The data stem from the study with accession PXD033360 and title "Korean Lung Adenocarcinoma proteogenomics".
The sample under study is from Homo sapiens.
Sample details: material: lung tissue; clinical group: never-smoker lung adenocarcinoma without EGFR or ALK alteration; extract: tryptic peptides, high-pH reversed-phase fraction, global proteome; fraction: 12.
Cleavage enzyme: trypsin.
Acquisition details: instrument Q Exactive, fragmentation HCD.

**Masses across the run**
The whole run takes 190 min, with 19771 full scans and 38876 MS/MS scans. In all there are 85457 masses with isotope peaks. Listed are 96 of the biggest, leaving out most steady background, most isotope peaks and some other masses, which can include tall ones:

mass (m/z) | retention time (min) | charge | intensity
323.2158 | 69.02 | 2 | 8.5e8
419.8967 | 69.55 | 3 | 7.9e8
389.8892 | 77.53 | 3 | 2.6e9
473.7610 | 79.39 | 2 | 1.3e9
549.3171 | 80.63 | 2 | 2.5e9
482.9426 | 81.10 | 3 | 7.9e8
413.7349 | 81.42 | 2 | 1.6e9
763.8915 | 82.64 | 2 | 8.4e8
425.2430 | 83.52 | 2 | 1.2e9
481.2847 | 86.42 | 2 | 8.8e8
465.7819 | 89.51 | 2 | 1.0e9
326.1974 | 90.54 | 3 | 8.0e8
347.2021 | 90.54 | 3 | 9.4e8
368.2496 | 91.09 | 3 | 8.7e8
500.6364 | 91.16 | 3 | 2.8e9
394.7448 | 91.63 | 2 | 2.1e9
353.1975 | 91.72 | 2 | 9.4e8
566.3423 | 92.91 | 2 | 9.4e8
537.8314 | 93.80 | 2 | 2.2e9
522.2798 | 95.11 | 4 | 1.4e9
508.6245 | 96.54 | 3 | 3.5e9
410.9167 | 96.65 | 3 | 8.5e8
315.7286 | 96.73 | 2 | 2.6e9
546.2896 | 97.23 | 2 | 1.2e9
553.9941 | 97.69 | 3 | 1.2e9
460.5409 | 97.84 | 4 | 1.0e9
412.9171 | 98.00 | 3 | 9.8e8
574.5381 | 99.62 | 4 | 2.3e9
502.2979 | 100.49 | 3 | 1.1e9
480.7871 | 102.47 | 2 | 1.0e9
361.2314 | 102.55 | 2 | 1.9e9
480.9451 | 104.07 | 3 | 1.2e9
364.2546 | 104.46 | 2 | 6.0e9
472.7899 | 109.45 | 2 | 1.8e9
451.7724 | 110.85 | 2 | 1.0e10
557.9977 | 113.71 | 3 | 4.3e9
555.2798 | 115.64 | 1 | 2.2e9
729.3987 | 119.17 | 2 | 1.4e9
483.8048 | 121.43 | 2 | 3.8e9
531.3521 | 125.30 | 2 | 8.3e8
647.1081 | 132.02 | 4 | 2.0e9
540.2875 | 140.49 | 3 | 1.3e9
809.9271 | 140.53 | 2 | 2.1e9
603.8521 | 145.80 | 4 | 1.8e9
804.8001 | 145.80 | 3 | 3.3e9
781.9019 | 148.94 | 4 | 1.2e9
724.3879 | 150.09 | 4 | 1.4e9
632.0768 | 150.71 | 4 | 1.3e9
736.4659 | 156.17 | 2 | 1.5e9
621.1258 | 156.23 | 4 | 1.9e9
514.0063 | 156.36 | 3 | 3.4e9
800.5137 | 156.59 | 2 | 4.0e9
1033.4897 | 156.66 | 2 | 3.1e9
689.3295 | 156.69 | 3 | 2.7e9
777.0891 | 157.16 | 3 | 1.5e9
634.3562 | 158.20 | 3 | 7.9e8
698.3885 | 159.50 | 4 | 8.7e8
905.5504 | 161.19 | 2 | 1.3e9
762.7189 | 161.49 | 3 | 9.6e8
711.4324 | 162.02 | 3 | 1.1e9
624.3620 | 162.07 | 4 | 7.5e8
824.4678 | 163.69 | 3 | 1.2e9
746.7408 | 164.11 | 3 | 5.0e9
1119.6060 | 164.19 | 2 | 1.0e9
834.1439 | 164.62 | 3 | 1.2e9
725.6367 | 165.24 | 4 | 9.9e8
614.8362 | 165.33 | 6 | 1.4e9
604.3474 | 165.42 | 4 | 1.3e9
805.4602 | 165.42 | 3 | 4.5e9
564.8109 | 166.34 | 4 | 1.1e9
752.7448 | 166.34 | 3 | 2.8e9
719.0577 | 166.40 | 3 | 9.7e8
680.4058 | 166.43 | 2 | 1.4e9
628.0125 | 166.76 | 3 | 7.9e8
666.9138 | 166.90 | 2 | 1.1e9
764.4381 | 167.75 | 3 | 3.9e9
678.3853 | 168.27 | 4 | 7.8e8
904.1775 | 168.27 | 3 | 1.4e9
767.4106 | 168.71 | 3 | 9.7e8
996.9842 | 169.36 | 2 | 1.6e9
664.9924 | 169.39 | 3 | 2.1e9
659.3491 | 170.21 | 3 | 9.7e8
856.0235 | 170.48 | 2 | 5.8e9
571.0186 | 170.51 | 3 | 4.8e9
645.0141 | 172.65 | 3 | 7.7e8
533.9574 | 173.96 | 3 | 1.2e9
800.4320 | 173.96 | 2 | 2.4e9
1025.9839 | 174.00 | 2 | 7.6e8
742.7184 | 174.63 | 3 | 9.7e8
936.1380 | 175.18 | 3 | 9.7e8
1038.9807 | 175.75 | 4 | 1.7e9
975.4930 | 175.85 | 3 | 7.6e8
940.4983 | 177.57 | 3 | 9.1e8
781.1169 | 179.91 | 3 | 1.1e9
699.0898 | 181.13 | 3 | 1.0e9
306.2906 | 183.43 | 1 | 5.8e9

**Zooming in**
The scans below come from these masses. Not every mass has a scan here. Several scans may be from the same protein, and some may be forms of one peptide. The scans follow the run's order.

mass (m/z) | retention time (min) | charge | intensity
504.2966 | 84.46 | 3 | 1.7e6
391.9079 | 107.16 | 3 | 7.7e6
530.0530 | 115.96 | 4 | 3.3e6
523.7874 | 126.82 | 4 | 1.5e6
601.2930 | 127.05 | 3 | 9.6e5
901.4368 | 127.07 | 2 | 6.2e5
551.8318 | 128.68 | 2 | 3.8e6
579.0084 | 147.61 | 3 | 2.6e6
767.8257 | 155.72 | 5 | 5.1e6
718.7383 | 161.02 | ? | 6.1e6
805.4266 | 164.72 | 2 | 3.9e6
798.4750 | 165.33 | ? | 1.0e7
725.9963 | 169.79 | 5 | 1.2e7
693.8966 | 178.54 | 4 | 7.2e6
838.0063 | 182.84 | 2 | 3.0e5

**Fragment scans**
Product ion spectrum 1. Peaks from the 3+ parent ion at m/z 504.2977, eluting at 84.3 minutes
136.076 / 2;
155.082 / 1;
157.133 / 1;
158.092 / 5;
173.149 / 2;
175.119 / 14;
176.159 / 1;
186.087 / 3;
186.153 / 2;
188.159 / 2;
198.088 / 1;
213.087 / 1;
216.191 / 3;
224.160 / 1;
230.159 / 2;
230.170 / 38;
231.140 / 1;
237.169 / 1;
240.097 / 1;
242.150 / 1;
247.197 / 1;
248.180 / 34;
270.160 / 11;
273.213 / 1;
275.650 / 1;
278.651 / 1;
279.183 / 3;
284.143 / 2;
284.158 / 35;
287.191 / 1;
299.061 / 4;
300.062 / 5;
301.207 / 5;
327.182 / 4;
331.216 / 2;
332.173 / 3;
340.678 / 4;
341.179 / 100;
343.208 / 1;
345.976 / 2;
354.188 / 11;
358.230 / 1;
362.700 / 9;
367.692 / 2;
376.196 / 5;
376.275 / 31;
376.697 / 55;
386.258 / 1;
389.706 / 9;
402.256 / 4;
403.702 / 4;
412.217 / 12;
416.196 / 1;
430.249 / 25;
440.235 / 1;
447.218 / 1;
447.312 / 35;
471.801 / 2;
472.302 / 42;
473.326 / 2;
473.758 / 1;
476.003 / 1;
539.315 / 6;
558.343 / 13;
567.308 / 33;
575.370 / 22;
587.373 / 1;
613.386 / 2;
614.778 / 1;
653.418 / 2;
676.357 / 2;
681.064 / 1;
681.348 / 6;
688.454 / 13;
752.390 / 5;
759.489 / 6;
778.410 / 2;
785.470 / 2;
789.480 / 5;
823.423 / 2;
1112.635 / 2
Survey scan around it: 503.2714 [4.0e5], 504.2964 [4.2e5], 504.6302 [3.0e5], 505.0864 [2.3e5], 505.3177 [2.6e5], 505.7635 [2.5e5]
Fragment assignments:
y1 376.275
y2 447.312
y2 2+ 224.160
y3 575.370
y4 688.454
y5 759.489
b1 301.207
b2 430.249
b3 567.308
b3 2+ 284.158
b4 681.348
b4 2+ 341.179
b5 752.390
b5 2+ 376.697
b6 823.423
b6 2+ 412.217
y3-NH3 558.343
b4-H2O 2+ 332.173
b5-H2O 2+ 367.692
b6-NH3 2+ 403.702
a1 273.213
a2 402.256
a3 539.315
NA-CO internal 158.092
NA internal 186.087
LQ internal 242.150
intact tag 230.170
Matches:
* [+229.1629]-AEHNAALQAK[+229.1629] | 99%
Source protein: Xyloside xylosyltransferase 1 (XXYLT1, Q8NBI6)

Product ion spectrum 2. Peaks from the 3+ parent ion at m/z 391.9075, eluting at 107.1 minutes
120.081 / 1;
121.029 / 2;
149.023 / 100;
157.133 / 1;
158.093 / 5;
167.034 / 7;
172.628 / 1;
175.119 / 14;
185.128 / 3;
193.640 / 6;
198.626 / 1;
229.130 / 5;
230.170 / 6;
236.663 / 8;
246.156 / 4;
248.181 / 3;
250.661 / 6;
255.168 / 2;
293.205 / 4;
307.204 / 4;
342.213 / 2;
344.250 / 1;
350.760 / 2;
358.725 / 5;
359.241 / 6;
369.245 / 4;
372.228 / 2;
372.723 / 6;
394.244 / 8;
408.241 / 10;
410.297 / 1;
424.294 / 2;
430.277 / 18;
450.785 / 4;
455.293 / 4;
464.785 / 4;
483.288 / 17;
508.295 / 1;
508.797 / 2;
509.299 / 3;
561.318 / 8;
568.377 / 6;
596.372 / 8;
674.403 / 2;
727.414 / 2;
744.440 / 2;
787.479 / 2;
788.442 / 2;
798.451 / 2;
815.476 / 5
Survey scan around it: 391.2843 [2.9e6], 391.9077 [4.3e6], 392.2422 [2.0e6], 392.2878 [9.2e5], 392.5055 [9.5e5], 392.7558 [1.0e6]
Fragment assignments:
y1 175.119
y2 246.156
y3 359.241
y4 430.277
y5 561.318
y6 674.403
y7 788.442
b1 2+ 193.640
b2 2+ 250.661
b3 2+ 307.204
b4 744.440
b4 2+ 372.723
b5 815.476
b5 2+ 408.241
b6 2+ 464.785
y1-NH3 158.093
y2-NH3 229.130
y3-NH3 342.213
b2-NH3 483.288
b3-NH3 596.372
b4-NH3 727.414
b5-NH3 798.451
a5 787.479
AL-CO internal 157.133
AL internal 185.128
intact tag 230.170
Matches:
* [+229.1629]-RNLMALAR | 99%
Source protein: Synaptic vesicle membrane protein VAT-1 homolog (VAT1, Q99536)

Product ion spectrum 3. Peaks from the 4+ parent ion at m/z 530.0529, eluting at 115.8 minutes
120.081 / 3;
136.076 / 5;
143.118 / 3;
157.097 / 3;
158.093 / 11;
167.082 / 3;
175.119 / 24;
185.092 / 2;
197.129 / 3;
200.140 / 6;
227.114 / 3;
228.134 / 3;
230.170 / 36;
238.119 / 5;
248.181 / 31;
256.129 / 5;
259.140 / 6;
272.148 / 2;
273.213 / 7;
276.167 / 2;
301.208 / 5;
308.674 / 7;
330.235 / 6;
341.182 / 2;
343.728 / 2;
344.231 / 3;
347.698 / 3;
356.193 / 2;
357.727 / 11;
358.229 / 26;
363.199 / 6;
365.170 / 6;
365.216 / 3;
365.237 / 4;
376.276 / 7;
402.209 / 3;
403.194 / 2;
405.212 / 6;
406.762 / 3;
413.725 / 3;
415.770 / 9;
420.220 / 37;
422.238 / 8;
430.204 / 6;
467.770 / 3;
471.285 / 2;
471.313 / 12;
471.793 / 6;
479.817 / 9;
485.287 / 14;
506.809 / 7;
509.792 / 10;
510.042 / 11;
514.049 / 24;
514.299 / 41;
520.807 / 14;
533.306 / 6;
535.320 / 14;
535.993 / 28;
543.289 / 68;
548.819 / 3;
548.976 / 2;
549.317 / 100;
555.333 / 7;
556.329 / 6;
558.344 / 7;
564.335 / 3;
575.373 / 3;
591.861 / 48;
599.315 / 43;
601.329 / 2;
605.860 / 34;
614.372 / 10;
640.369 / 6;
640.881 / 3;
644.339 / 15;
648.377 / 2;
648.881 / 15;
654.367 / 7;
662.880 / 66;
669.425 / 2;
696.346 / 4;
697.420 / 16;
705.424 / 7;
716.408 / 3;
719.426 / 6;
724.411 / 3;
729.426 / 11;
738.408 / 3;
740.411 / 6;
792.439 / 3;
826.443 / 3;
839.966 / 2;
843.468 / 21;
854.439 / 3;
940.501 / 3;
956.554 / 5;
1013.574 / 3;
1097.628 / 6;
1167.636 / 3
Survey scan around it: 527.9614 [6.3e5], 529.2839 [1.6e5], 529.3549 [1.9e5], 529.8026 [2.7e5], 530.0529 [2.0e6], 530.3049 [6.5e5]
Fragment assignments:
y1 175.119
y2 276.167
y3 363.199
y4 420.220
y5 533.306
b1 358.229
b2 471.313
b3 558.344
b4 2+ 357.727
b7 2+ 485.287
b8 2+ 520.807
b9 1097.628
b9 2+ 549.317
b10 2+ 605.860
b11 2+ 662.880
b12 2+ 719.426
y1-NH3 158.093
y2-NH3 259.140
y4-H2O 402.209
y4-NH3 403.194
y7-CH4SO 729.426
y8-CH4SO 843.468
y9-CH4SO 956.554
y10-CH4SO 1013.574
b4-NH3 697.420
b11-NH3 2+ 654.367
a1 330.235
precursor-CH4SO 4+ 514.049
PSA-H2O internal 238.119
PSA internal 256.129
AGIN internal 356.193
intact tag 230.170
precursor-CH4SO 4+ M+1 514.299
Matches:
* [+229.1629]-QISRPSAAGINLM[+15.9949]IGSTR | 90%
Source protein: ATP-dependent RNA helicase A (DHX9, Q08211)

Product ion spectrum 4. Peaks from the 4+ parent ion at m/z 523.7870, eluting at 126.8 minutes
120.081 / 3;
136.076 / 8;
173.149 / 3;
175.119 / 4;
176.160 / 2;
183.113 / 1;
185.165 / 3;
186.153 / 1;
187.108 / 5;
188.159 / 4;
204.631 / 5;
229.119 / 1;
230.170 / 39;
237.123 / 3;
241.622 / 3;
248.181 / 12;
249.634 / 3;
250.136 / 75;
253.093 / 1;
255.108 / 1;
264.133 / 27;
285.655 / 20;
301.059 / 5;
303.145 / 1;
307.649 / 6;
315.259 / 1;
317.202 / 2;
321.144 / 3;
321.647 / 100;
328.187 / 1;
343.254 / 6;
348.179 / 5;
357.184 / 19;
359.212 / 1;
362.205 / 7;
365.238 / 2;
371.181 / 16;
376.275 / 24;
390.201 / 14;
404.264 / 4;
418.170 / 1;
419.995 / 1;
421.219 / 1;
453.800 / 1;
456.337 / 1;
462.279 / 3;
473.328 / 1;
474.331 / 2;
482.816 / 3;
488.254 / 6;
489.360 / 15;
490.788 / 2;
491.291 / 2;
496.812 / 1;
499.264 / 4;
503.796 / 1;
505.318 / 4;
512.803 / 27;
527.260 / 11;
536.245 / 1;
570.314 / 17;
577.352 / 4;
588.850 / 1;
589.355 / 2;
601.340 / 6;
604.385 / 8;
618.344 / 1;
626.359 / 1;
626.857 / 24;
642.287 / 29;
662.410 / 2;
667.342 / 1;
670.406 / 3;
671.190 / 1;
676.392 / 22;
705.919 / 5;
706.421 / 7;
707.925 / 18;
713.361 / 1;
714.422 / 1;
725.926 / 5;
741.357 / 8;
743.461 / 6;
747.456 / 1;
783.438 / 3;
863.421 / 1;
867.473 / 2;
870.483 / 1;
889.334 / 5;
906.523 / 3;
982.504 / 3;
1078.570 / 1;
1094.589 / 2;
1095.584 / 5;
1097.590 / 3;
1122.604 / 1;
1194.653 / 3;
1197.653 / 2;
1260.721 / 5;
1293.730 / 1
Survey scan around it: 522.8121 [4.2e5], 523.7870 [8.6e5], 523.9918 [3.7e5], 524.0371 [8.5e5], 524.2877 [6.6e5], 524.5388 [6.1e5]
Fragment assignments:
y1 376.275
y2 489.360
y3 604.385
y5 2+ 462.279
y6 2+ 512.803
y7 2+ 570.314
y8 2+ 626.857
y9 2+ 676.392
y10 2+ 725.926
y11 2+ 783.438
b1 390.201
b2 527.260
b2 2+ 264.133
b3 642.287
b3 2+ 321.647
b4 741.357
b4 2+ 371.181
y4-NH3 743.461
y5-NH3 906.523
y6-H2O 2+ 503.796
y7-NH3 1122.604
y8-NH3 2+ 618.344
a1 362.205
a2 499.264
a4 713.361
ID internal 229.119
HD internal 253.093
VID internal 328.187
TYR internal 421.219
DTYR internal 536.245
immonium Y 136.076
intact tag 230.170
Matches:
* [+229.1629]-C[+57.0215]HDVVIDTYRDLK[+229.1629] | 99%
Source protein: Spermatogenesis-defective protein 39 homolog (VIPAS39, Q9H9C1)

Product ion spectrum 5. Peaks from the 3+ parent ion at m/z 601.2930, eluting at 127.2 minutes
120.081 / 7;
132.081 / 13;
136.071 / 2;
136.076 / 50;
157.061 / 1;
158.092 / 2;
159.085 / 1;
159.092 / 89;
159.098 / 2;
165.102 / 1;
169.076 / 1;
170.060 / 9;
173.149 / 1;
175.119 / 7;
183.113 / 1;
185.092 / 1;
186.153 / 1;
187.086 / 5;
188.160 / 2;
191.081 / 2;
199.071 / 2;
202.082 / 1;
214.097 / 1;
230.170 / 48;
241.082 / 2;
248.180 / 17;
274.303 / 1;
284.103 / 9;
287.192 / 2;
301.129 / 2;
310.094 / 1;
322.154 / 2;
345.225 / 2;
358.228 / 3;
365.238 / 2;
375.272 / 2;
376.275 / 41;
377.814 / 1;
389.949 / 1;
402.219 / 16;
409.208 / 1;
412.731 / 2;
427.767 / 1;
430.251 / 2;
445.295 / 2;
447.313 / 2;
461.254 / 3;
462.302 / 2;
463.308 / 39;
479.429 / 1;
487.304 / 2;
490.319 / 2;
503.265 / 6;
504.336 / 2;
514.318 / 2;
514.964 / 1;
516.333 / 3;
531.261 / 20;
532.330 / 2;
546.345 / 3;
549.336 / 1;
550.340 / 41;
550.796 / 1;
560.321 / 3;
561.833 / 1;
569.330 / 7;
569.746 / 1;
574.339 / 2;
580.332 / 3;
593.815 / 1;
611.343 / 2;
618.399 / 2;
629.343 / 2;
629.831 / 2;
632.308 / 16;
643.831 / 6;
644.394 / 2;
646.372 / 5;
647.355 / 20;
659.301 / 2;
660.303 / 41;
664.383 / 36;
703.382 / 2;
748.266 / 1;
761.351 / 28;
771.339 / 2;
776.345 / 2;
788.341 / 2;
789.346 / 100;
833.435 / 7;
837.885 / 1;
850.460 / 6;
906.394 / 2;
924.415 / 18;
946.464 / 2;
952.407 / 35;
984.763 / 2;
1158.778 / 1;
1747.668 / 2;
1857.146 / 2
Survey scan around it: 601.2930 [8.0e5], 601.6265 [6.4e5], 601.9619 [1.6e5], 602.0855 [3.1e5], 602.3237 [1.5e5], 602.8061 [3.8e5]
Fragment assignments:
y1 376.275
y2 463.308
y3 550.340
y4 664.383
y5 850.460
b1 287.192
b2 402.219
b3 531.261
b4 660.303
b5 789.346
b6 952.407
y2-H2O 445.295
y3-H2O 532.330
y4-H2O 646.372
y4-NH3 647.355
y5-NH3 833.435
b5-H2O 771.339
a3 503.265
a4 632.308
a5 761.351
a6 924.415
NS internal 202.082
WN internal 301.129
immonium Y 136.076
immonium W 159.092
intact tag 230.170
Matches:
* [+229.1629]-GDEEEYWNSSK[+229.1629] | 99%
Source protein: Spermatogenesis-defective protein 39 homolog (VIPAS39, Q9H9C1)

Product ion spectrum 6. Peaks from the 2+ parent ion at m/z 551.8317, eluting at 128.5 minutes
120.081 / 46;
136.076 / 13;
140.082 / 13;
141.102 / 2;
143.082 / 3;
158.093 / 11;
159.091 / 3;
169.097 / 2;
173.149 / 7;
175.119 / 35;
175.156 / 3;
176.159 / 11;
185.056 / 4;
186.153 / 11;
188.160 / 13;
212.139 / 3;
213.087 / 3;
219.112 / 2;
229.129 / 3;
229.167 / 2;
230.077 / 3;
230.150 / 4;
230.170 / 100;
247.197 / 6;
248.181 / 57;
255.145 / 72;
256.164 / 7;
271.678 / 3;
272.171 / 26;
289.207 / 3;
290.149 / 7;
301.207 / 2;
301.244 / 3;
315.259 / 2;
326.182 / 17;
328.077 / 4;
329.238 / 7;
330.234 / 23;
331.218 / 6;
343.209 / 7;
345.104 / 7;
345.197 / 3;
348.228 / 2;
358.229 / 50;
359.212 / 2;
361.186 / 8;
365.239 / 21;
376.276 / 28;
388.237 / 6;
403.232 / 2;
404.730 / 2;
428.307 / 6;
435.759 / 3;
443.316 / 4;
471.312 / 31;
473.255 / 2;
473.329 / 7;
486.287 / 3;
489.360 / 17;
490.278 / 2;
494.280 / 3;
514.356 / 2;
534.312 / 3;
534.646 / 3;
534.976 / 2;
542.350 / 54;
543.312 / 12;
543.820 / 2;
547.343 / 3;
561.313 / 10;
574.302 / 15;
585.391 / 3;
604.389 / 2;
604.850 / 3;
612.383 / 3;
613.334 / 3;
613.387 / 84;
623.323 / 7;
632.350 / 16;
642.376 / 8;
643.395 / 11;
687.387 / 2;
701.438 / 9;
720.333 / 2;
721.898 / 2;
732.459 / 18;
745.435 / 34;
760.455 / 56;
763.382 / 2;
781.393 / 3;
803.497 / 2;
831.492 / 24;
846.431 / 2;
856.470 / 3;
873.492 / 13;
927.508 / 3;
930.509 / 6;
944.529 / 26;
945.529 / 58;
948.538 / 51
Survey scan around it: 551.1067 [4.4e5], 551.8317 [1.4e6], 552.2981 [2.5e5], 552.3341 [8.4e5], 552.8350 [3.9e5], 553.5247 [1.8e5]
Fragment assignments:
y1 175.119
y2 272.171
y3 343.209
y4 490.278
y5 561.313
y6 632.350
y7 745.435
b1 358.229
b2 471.312
b3 542.350
b4 613.387
b5 760.455
b6 831.492
y1-NH3 158.093
y2-NH3 255.145
y3-NH3 326.182
y4-NH3 473.255
a1 330.234
a2 443.316
a3 514.356
a4 585.391
a5 732.459
a6 803.497
AP-CO internal 141.102
AA internal 143.082
AP internal 169.097
AF internal 219.112
LAA internal 256.164
AAF internal 290.149
AAFA internal 361.186
LAAF internal 403.232
immonium F 120.081
intact tag 230.170
Matches:
* [+229.1629]-QLAAFAPR | 99%
Source protein: Transmembrane protein 201 (TMEM201, Q5SNT2)

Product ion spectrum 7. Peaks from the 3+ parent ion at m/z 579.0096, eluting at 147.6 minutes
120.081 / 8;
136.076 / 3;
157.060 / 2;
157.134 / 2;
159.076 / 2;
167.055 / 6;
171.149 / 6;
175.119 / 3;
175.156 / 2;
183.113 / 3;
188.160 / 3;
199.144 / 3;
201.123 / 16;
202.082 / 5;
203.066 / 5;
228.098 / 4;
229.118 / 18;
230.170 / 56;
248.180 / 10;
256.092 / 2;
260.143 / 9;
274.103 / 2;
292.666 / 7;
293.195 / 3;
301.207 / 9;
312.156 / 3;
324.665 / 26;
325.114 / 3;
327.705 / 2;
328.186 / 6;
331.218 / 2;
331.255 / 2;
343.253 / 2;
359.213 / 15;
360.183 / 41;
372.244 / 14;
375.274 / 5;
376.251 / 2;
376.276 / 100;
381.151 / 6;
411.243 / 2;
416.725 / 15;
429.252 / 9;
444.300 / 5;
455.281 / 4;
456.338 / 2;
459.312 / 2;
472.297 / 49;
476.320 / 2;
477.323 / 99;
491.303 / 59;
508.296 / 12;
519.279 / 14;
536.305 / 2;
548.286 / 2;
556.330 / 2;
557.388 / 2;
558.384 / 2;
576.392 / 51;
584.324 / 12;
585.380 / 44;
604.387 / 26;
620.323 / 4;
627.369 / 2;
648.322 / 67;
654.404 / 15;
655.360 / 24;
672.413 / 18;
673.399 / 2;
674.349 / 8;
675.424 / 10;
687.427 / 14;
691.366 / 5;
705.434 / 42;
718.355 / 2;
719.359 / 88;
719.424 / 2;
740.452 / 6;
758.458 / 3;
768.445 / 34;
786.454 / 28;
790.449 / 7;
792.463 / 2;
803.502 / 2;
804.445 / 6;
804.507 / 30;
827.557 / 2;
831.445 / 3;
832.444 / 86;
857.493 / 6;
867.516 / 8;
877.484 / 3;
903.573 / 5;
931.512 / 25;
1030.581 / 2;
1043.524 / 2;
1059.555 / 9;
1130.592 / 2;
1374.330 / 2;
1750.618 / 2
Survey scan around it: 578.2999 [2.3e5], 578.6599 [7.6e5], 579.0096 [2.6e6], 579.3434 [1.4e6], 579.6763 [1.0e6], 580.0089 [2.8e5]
Fragment assignments:
y1 376.276
y2 477.323
y3 576.392
y4 705.434
y5 804.507
y6 903.573
b1 301.207
b2 372.244
b3 519.279
b4 648.322
b5 719.359
b6 832.444
b7 931.512
b8 1030.581
y2-H2O 459.312
y3-H2O 558.384
y4-H2O 687.427
b3-CH4SO 455.281
b4-CH4SO 584.324
b5-CH4SO 655.360
b6-CH4SO 768.445
b7-CH4SO 867.516
a4 620.323
a5 691.366
a6 804.445
VV-CO internal 171.149
VT-H2O internal 183.113
VV internal 199.144
VT internal 201.123
VE internal 229.118
VVE internal 328.186
intact tag 230.170
Matches:
* [+229.1629]-AAM[+15.9949]EALVVEVTK[+229.1629] | 99%
Source protein: ATP-dependent RNA helicase A (DHX9, Q08211)

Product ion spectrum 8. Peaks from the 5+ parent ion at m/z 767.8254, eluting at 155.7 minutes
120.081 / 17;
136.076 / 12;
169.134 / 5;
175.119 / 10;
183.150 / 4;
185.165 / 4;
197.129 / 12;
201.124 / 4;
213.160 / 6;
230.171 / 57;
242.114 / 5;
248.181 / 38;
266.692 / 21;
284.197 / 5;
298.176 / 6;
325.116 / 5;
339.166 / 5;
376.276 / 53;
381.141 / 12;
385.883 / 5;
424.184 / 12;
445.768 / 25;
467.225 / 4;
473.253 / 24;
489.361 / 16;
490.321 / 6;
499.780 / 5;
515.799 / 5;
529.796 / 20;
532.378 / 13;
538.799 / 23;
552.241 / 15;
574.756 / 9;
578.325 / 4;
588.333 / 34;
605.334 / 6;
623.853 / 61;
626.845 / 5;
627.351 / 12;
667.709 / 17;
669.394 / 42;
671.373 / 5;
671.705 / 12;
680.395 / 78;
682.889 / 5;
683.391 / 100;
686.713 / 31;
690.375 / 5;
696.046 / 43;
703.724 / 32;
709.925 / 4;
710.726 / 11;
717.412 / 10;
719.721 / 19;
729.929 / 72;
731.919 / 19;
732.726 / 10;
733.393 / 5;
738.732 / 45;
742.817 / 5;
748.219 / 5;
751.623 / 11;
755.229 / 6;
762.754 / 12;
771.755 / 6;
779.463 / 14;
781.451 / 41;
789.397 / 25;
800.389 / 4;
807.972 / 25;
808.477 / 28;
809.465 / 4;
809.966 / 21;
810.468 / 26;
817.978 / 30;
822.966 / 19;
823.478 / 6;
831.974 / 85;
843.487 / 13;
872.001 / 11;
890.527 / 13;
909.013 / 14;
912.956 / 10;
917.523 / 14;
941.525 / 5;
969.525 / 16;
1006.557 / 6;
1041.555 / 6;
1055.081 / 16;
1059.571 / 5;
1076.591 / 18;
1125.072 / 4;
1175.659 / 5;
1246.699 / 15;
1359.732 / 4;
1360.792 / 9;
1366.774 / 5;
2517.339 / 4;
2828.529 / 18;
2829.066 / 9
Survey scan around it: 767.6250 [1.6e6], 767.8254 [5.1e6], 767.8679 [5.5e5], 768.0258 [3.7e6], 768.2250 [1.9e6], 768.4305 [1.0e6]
Fragment assignments:
y1 376.276
y2 532.378
y2 2+ 266.692
y6 890.527
y6 2+ 445.768
y8 1076.591
y8 2+ 538.799
y9 1175.659
y9 2+ 588.333
y10 1246.699
y10 2+ 623.853
y11 2+ 680.395
y12 2+ 729.929
y13 2+ 779.463
y14 2+ 807.972
y15 2+ 843.487
y16 2+ 872.001
b5 789.397
b6 2+ 473.253
b7 2+ 529.796
b8 2+ 578.325
b9 2+ 626.845
b10 2+ 683.391
b11 2+ 731.919
b12 2+ 781.451
b13 2+ 831.974
b15 2+ 909.013
y4-NH3 717.412
y8-NH3 1059.571
b7-NH3 1041.555
b13-H2O 2+ 822.966
PV-CO internal 169.134
VI-CO internal 185.165
PV internal 197.129
VT internal 201.124
VI internal 213.160
VIA internal 284.197
PVT internal 298.176
immonium Y 136.076
intact tag 230.171
y14 2+ M+1 808.477
Matches:
* [+229.1629]-Q[-17.0265]GLYDRLPPLPVTPGM[+15.9949]EGAGVVIAVGEGVSDRK[+229.1629] | 60%
* [+229.1629]-Q[-17.0265]GLYDRLPPLPVTP[+15.9949]GMEGAGVVIAVGEGVSDRK[+229.1629] | 10%
Source protein: Synaptic vesicle membrane protein VAT-1 homolog (VAT1, Q99536), if the peptide is right

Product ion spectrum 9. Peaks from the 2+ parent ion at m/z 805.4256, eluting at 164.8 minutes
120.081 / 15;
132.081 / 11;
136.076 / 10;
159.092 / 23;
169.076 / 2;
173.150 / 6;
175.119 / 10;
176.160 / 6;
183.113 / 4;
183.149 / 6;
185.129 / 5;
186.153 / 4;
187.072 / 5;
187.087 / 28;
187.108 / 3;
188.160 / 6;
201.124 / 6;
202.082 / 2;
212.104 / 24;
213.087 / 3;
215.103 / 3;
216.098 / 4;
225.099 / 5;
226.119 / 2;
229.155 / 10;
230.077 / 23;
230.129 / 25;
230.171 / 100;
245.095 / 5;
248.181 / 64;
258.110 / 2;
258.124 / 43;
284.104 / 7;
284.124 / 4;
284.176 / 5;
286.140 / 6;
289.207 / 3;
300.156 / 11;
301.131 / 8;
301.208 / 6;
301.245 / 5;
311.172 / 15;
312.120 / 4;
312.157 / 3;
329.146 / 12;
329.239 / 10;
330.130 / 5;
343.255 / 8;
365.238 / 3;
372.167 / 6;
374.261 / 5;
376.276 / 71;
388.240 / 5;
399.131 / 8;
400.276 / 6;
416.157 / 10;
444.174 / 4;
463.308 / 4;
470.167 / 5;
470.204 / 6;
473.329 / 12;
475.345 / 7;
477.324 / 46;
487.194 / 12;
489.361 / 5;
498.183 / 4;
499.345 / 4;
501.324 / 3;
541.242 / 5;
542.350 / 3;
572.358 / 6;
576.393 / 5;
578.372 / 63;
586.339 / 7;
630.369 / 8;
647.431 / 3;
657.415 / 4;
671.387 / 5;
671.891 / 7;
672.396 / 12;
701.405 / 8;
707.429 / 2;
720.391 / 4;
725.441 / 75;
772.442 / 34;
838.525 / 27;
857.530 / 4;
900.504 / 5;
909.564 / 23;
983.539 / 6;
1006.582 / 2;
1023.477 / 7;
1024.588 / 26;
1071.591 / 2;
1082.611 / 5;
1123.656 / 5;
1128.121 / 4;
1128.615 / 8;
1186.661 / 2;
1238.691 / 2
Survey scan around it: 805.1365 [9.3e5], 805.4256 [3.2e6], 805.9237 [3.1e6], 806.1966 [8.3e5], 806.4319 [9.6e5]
Fragment assignments:
y1 376.276
y2 477.324
y3 578.372
y4 725.441
y5 838.525
y6 909.564
y7 1024.588
y8 1123.656
y9 1238.691
b2 258.124
b3 372.167
b4 487.194
y4-H2O 707.429
y7-H2O 1006.582
b4-NH3 470.167
a2 230.129
VDA internal 286.140
DAL internal 300.156
NDV internal 329.146
DVD internal 330.130
WND internal 416.157
NDVD internal 444.174
immonium F 120.081
immonium W 159.092
intact tag 230.171
Matches:
* AWNDVDALFTTK[+229.1629] | 99%
Source protein: Spermatogenesis-defective protein 39 homolog (VIPAS39, Q9H9C1)

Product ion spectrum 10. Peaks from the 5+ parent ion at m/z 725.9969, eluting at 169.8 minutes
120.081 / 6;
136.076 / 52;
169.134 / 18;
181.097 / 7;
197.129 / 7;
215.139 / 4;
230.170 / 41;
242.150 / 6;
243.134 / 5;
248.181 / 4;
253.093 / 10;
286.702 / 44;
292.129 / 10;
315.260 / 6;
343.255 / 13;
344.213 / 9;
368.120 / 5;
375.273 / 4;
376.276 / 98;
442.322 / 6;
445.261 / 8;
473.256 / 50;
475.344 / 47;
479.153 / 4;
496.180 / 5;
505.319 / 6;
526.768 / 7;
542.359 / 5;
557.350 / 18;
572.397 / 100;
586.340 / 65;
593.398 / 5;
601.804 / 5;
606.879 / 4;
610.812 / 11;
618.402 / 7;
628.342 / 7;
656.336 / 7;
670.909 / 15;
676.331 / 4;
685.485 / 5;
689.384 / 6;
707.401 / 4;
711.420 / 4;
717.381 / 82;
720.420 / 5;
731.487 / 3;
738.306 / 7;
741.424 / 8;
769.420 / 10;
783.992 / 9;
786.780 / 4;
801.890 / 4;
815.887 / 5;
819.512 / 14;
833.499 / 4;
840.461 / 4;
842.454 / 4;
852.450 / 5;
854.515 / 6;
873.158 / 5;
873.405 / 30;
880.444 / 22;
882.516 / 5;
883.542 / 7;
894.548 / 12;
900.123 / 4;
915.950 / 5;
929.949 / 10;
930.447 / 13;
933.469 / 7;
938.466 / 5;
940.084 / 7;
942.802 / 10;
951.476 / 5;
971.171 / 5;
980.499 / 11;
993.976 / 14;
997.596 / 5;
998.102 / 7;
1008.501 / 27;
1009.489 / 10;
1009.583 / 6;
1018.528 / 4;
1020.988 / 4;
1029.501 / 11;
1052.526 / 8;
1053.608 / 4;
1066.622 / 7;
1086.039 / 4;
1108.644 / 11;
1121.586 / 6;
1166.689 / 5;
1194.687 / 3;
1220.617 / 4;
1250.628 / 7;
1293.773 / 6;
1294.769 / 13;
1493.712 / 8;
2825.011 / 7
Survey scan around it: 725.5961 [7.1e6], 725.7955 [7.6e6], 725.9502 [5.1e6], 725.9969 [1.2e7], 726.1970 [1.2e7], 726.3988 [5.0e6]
Fragment assignments:
y1 376.276
y2 475.344
y3 572.397
y3 2+ 286.702
y4 685.485
y7 2+ 542.359
y8 2+ 606.879
y9 2+ 670.909
y11 2+ 783.992
y12 2+ 819.512
y13 2+ 883.542
y14 2+ 940.084
y15 2+ 997.596
b1 344.213
b2 473.256
b3 586.340
b4 717.381
b5 880.444
b6 1008.501
b7 1121.586
b8 1250.628
b10 1493.712
b11 2+ 815.887
b12 2+ 873.405
b13 2+ 929.949
b14 2+ 993.976
b15 2+ 1029.501
b16 2+ 1086.039
b21 3+ 942.802
b22 3+ 980.499
b15-NH3 2+ 1020.988
a2 445.261
a4 689.384
a5 852.450
PV-CO internal 169.134
PV internal 197.129
EL-CO internal 215.139
QL internal 242.150
EL internal 243.134
DH internal 253.093
YQ internal 292.129
DHD internal 368.120
QDHD internal 496.180
immonium Y 136.076
intact tag 230.170
b13 2+ M+1 930.447
y15 2+ M+1 998.102
Matches:
* [+229.1629]-NELMYQLEQDHDLQAILQERELLPVK[+229.1629] as its M+2 isotope | 99%
Source protein: ATP-dependent RNA helicase A (DHX9, Q08211)

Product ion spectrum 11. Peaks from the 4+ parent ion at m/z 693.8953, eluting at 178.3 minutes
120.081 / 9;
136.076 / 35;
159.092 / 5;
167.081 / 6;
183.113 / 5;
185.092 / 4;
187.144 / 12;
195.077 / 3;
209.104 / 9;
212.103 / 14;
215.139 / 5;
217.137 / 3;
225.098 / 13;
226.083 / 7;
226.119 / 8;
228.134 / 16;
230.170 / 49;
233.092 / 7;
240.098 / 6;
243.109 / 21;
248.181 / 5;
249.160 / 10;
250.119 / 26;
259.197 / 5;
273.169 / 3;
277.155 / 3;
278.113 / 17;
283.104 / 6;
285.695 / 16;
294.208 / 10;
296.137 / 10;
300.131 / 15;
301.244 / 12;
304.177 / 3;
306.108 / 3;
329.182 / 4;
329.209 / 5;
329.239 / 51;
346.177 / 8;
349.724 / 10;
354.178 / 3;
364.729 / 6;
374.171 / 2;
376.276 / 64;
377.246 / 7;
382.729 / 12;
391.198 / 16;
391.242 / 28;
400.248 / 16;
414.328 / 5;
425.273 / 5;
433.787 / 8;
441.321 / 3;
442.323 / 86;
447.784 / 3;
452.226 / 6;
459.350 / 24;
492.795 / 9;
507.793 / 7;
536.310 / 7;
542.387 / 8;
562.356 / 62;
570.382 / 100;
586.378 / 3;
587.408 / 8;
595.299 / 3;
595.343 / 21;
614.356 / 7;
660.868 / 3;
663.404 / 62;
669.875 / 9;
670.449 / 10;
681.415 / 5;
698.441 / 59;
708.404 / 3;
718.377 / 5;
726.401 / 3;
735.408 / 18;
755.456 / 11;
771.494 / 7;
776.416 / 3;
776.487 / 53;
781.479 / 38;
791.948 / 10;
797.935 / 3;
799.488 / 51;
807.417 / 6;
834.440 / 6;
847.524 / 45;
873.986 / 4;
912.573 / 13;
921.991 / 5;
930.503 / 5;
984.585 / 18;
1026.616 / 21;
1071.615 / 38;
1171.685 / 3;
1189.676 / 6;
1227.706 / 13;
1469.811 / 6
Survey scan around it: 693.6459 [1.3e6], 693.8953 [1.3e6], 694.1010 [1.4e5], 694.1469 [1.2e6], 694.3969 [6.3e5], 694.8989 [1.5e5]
Fragment assignments:
y1 376.276
y2 562.356
y3 663.404
y4 776.487
y5 847.524
y6 984.585
y6 2+ 492.795
y7 1071.615
y7 2+ 536.310
y9 1227.706
y9 2+ 614.356
y11 1469.811
y11 2+ 735.408
y12 2+ 791.948
y14 2+ 930.503
b1 329.239
b2 442.323
b3 570.382
b4 698.441
b5 799.488
b6 912.573
b7 1026.616
b8 1189.676
y2-NH3 2+ 273.169
y10-NH3 2+ 669.875
y11-H2O 2+ 726.401
y14-NH3 2+ 921.991
b4-NH3 681.415
b5-H2O 781.479
a1 301.244
a2 414.328
a3 542.387
a4 670.449
a5 771.494
TL-CO internal 187.144
HA internal 209.104
TL internal 215.139
SH internal 225.098
LN internal 228.134
NQ internal 243.109
YI-CO internal 249.160
NY-CO internal 250.119
YI internal 277.155
NY internal 278.113
SHA internal 296.137
NQG internal 300.131
TLN internal 329.182
LNY internal 391.198
immonium Y 136.076
immonium W 159.092
intact tag 230.170
Matches:
* [+229.1629]-VLQQTLNYINQGVSHALTWK[+229.1629] as its M+1 isotope | 99%
Source protein: Importin-7 (IPO7, O95373)

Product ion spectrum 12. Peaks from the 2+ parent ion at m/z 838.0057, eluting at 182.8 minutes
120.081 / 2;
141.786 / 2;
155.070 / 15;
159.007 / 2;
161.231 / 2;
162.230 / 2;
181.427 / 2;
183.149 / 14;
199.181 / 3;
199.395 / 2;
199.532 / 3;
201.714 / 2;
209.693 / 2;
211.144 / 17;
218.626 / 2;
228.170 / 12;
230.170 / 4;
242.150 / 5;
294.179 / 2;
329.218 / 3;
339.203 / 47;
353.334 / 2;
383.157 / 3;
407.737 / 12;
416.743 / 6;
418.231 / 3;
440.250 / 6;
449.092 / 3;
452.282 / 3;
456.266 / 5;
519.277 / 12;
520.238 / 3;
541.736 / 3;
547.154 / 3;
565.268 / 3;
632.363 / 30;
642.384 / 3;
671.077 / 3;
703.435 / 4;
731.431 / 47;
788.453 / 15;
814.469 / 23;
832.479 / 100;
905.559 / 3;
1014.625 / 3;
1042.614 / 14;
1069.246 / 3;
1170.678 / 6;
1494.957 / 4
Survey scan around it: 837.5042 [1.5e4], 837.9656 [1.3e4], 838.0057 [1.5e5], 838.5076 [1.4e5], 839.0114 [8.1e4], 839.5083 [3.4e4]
Fragment assignments:
b2 418.231
b3 519.277
b4 632.363
b5 731.431
b6 832.479
b8 1042.614
b9 1170.678
b6-H2O 814.469
a5 703.435
a8 1014.625
PL-CO internal 183.149
PL internal 211.144
LQ internal 242.150
PLQ internal 339.203
TPLQ internal 440.250
PLQL internal 452.282
immonium F 120.081
intact tag 230.170
Matches:
* [+229.1629]-GMTLVTPLQLLLF | 99%
Source protein: ATP-dependent RNA helicase A (DHX9, Q08211)

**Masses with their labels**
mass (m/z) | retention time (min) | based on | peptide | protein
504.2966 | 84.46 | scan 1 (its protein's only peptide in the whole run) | [+229.1629]-AEHNAALQAK[+229.1629] | XXYLT1 (rests on one peptide)
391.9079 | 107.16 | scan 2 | [+229.1629]-RNLMALAR | VAT1
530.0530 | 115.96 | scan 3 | [+229.1629]-QISRPSAAGINLM[+15.9949]IGSTR | DHX9
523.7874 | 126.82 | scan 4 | [+229.1629]-C[+57.0215]HDVVIDTYRDLK[+229.1629] | VIPAS39
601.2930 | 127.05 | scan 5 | [+229.1629]-GDEEEYWNSSK[+229.1629] | VIPAS39
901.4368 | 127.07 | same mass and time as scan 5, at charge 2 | [+229.1629]-GDEEEYWNSSK[+229.1629] | VIPAS39
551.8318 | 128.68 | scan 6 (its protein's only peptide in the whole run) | [+229.1629]-QLAAFAPR | TMEM201 (rests on one peptide)
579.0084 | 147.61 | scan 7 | [+229.1629]-AAM[+15.9949]EALVVEVTK[+229.1629] | DHX9
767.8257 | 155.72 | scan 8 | [+229.1629]-Q[-17.0265]GLYDRLPPLPVTPGM[+15.9949]EGAGVVIAVGEGVSDRK[+229.1629] (uncertain) | VAT1, if the peptide is right
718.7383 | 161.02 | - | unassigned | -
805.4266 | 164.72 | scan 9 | AWNDVDALFTTK[+229.1629] | VIPAS39
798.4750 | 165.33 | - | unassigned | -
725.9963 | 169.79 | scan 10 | [+229.1629]-NELMYQLEQDHDLQAILQERELLPVK[+229.1629] as its M+2 isotope | DHX9
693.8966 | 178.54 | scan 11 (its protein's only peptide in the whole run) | [+229.1629]-VLQQTLNYINQGVSHALTWK[+229.1629] as its M+1 isotope | IPO7 (rests on one peptide)
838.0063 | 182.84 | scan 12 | [+229.1629]-GMTLVTPLQLLLF | DHX9

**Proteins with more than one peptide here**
- Scans 3, 7, 10 and 12: 4 peptides of ATP-dependent RNA helicase A (DHX9, Q08211). These scans cover residues 366-391, 1058-1070, 1105-1116 and 1137-1154 of its 1270 residues.
- Scans 4, 5 and 9: 3 peptides of Spermatogenesis-defective protein 39 homolog (VIPAS39, Q9H9C1). These scans cover residues 6-16, 382-393 and 446-458 of its 493 residues.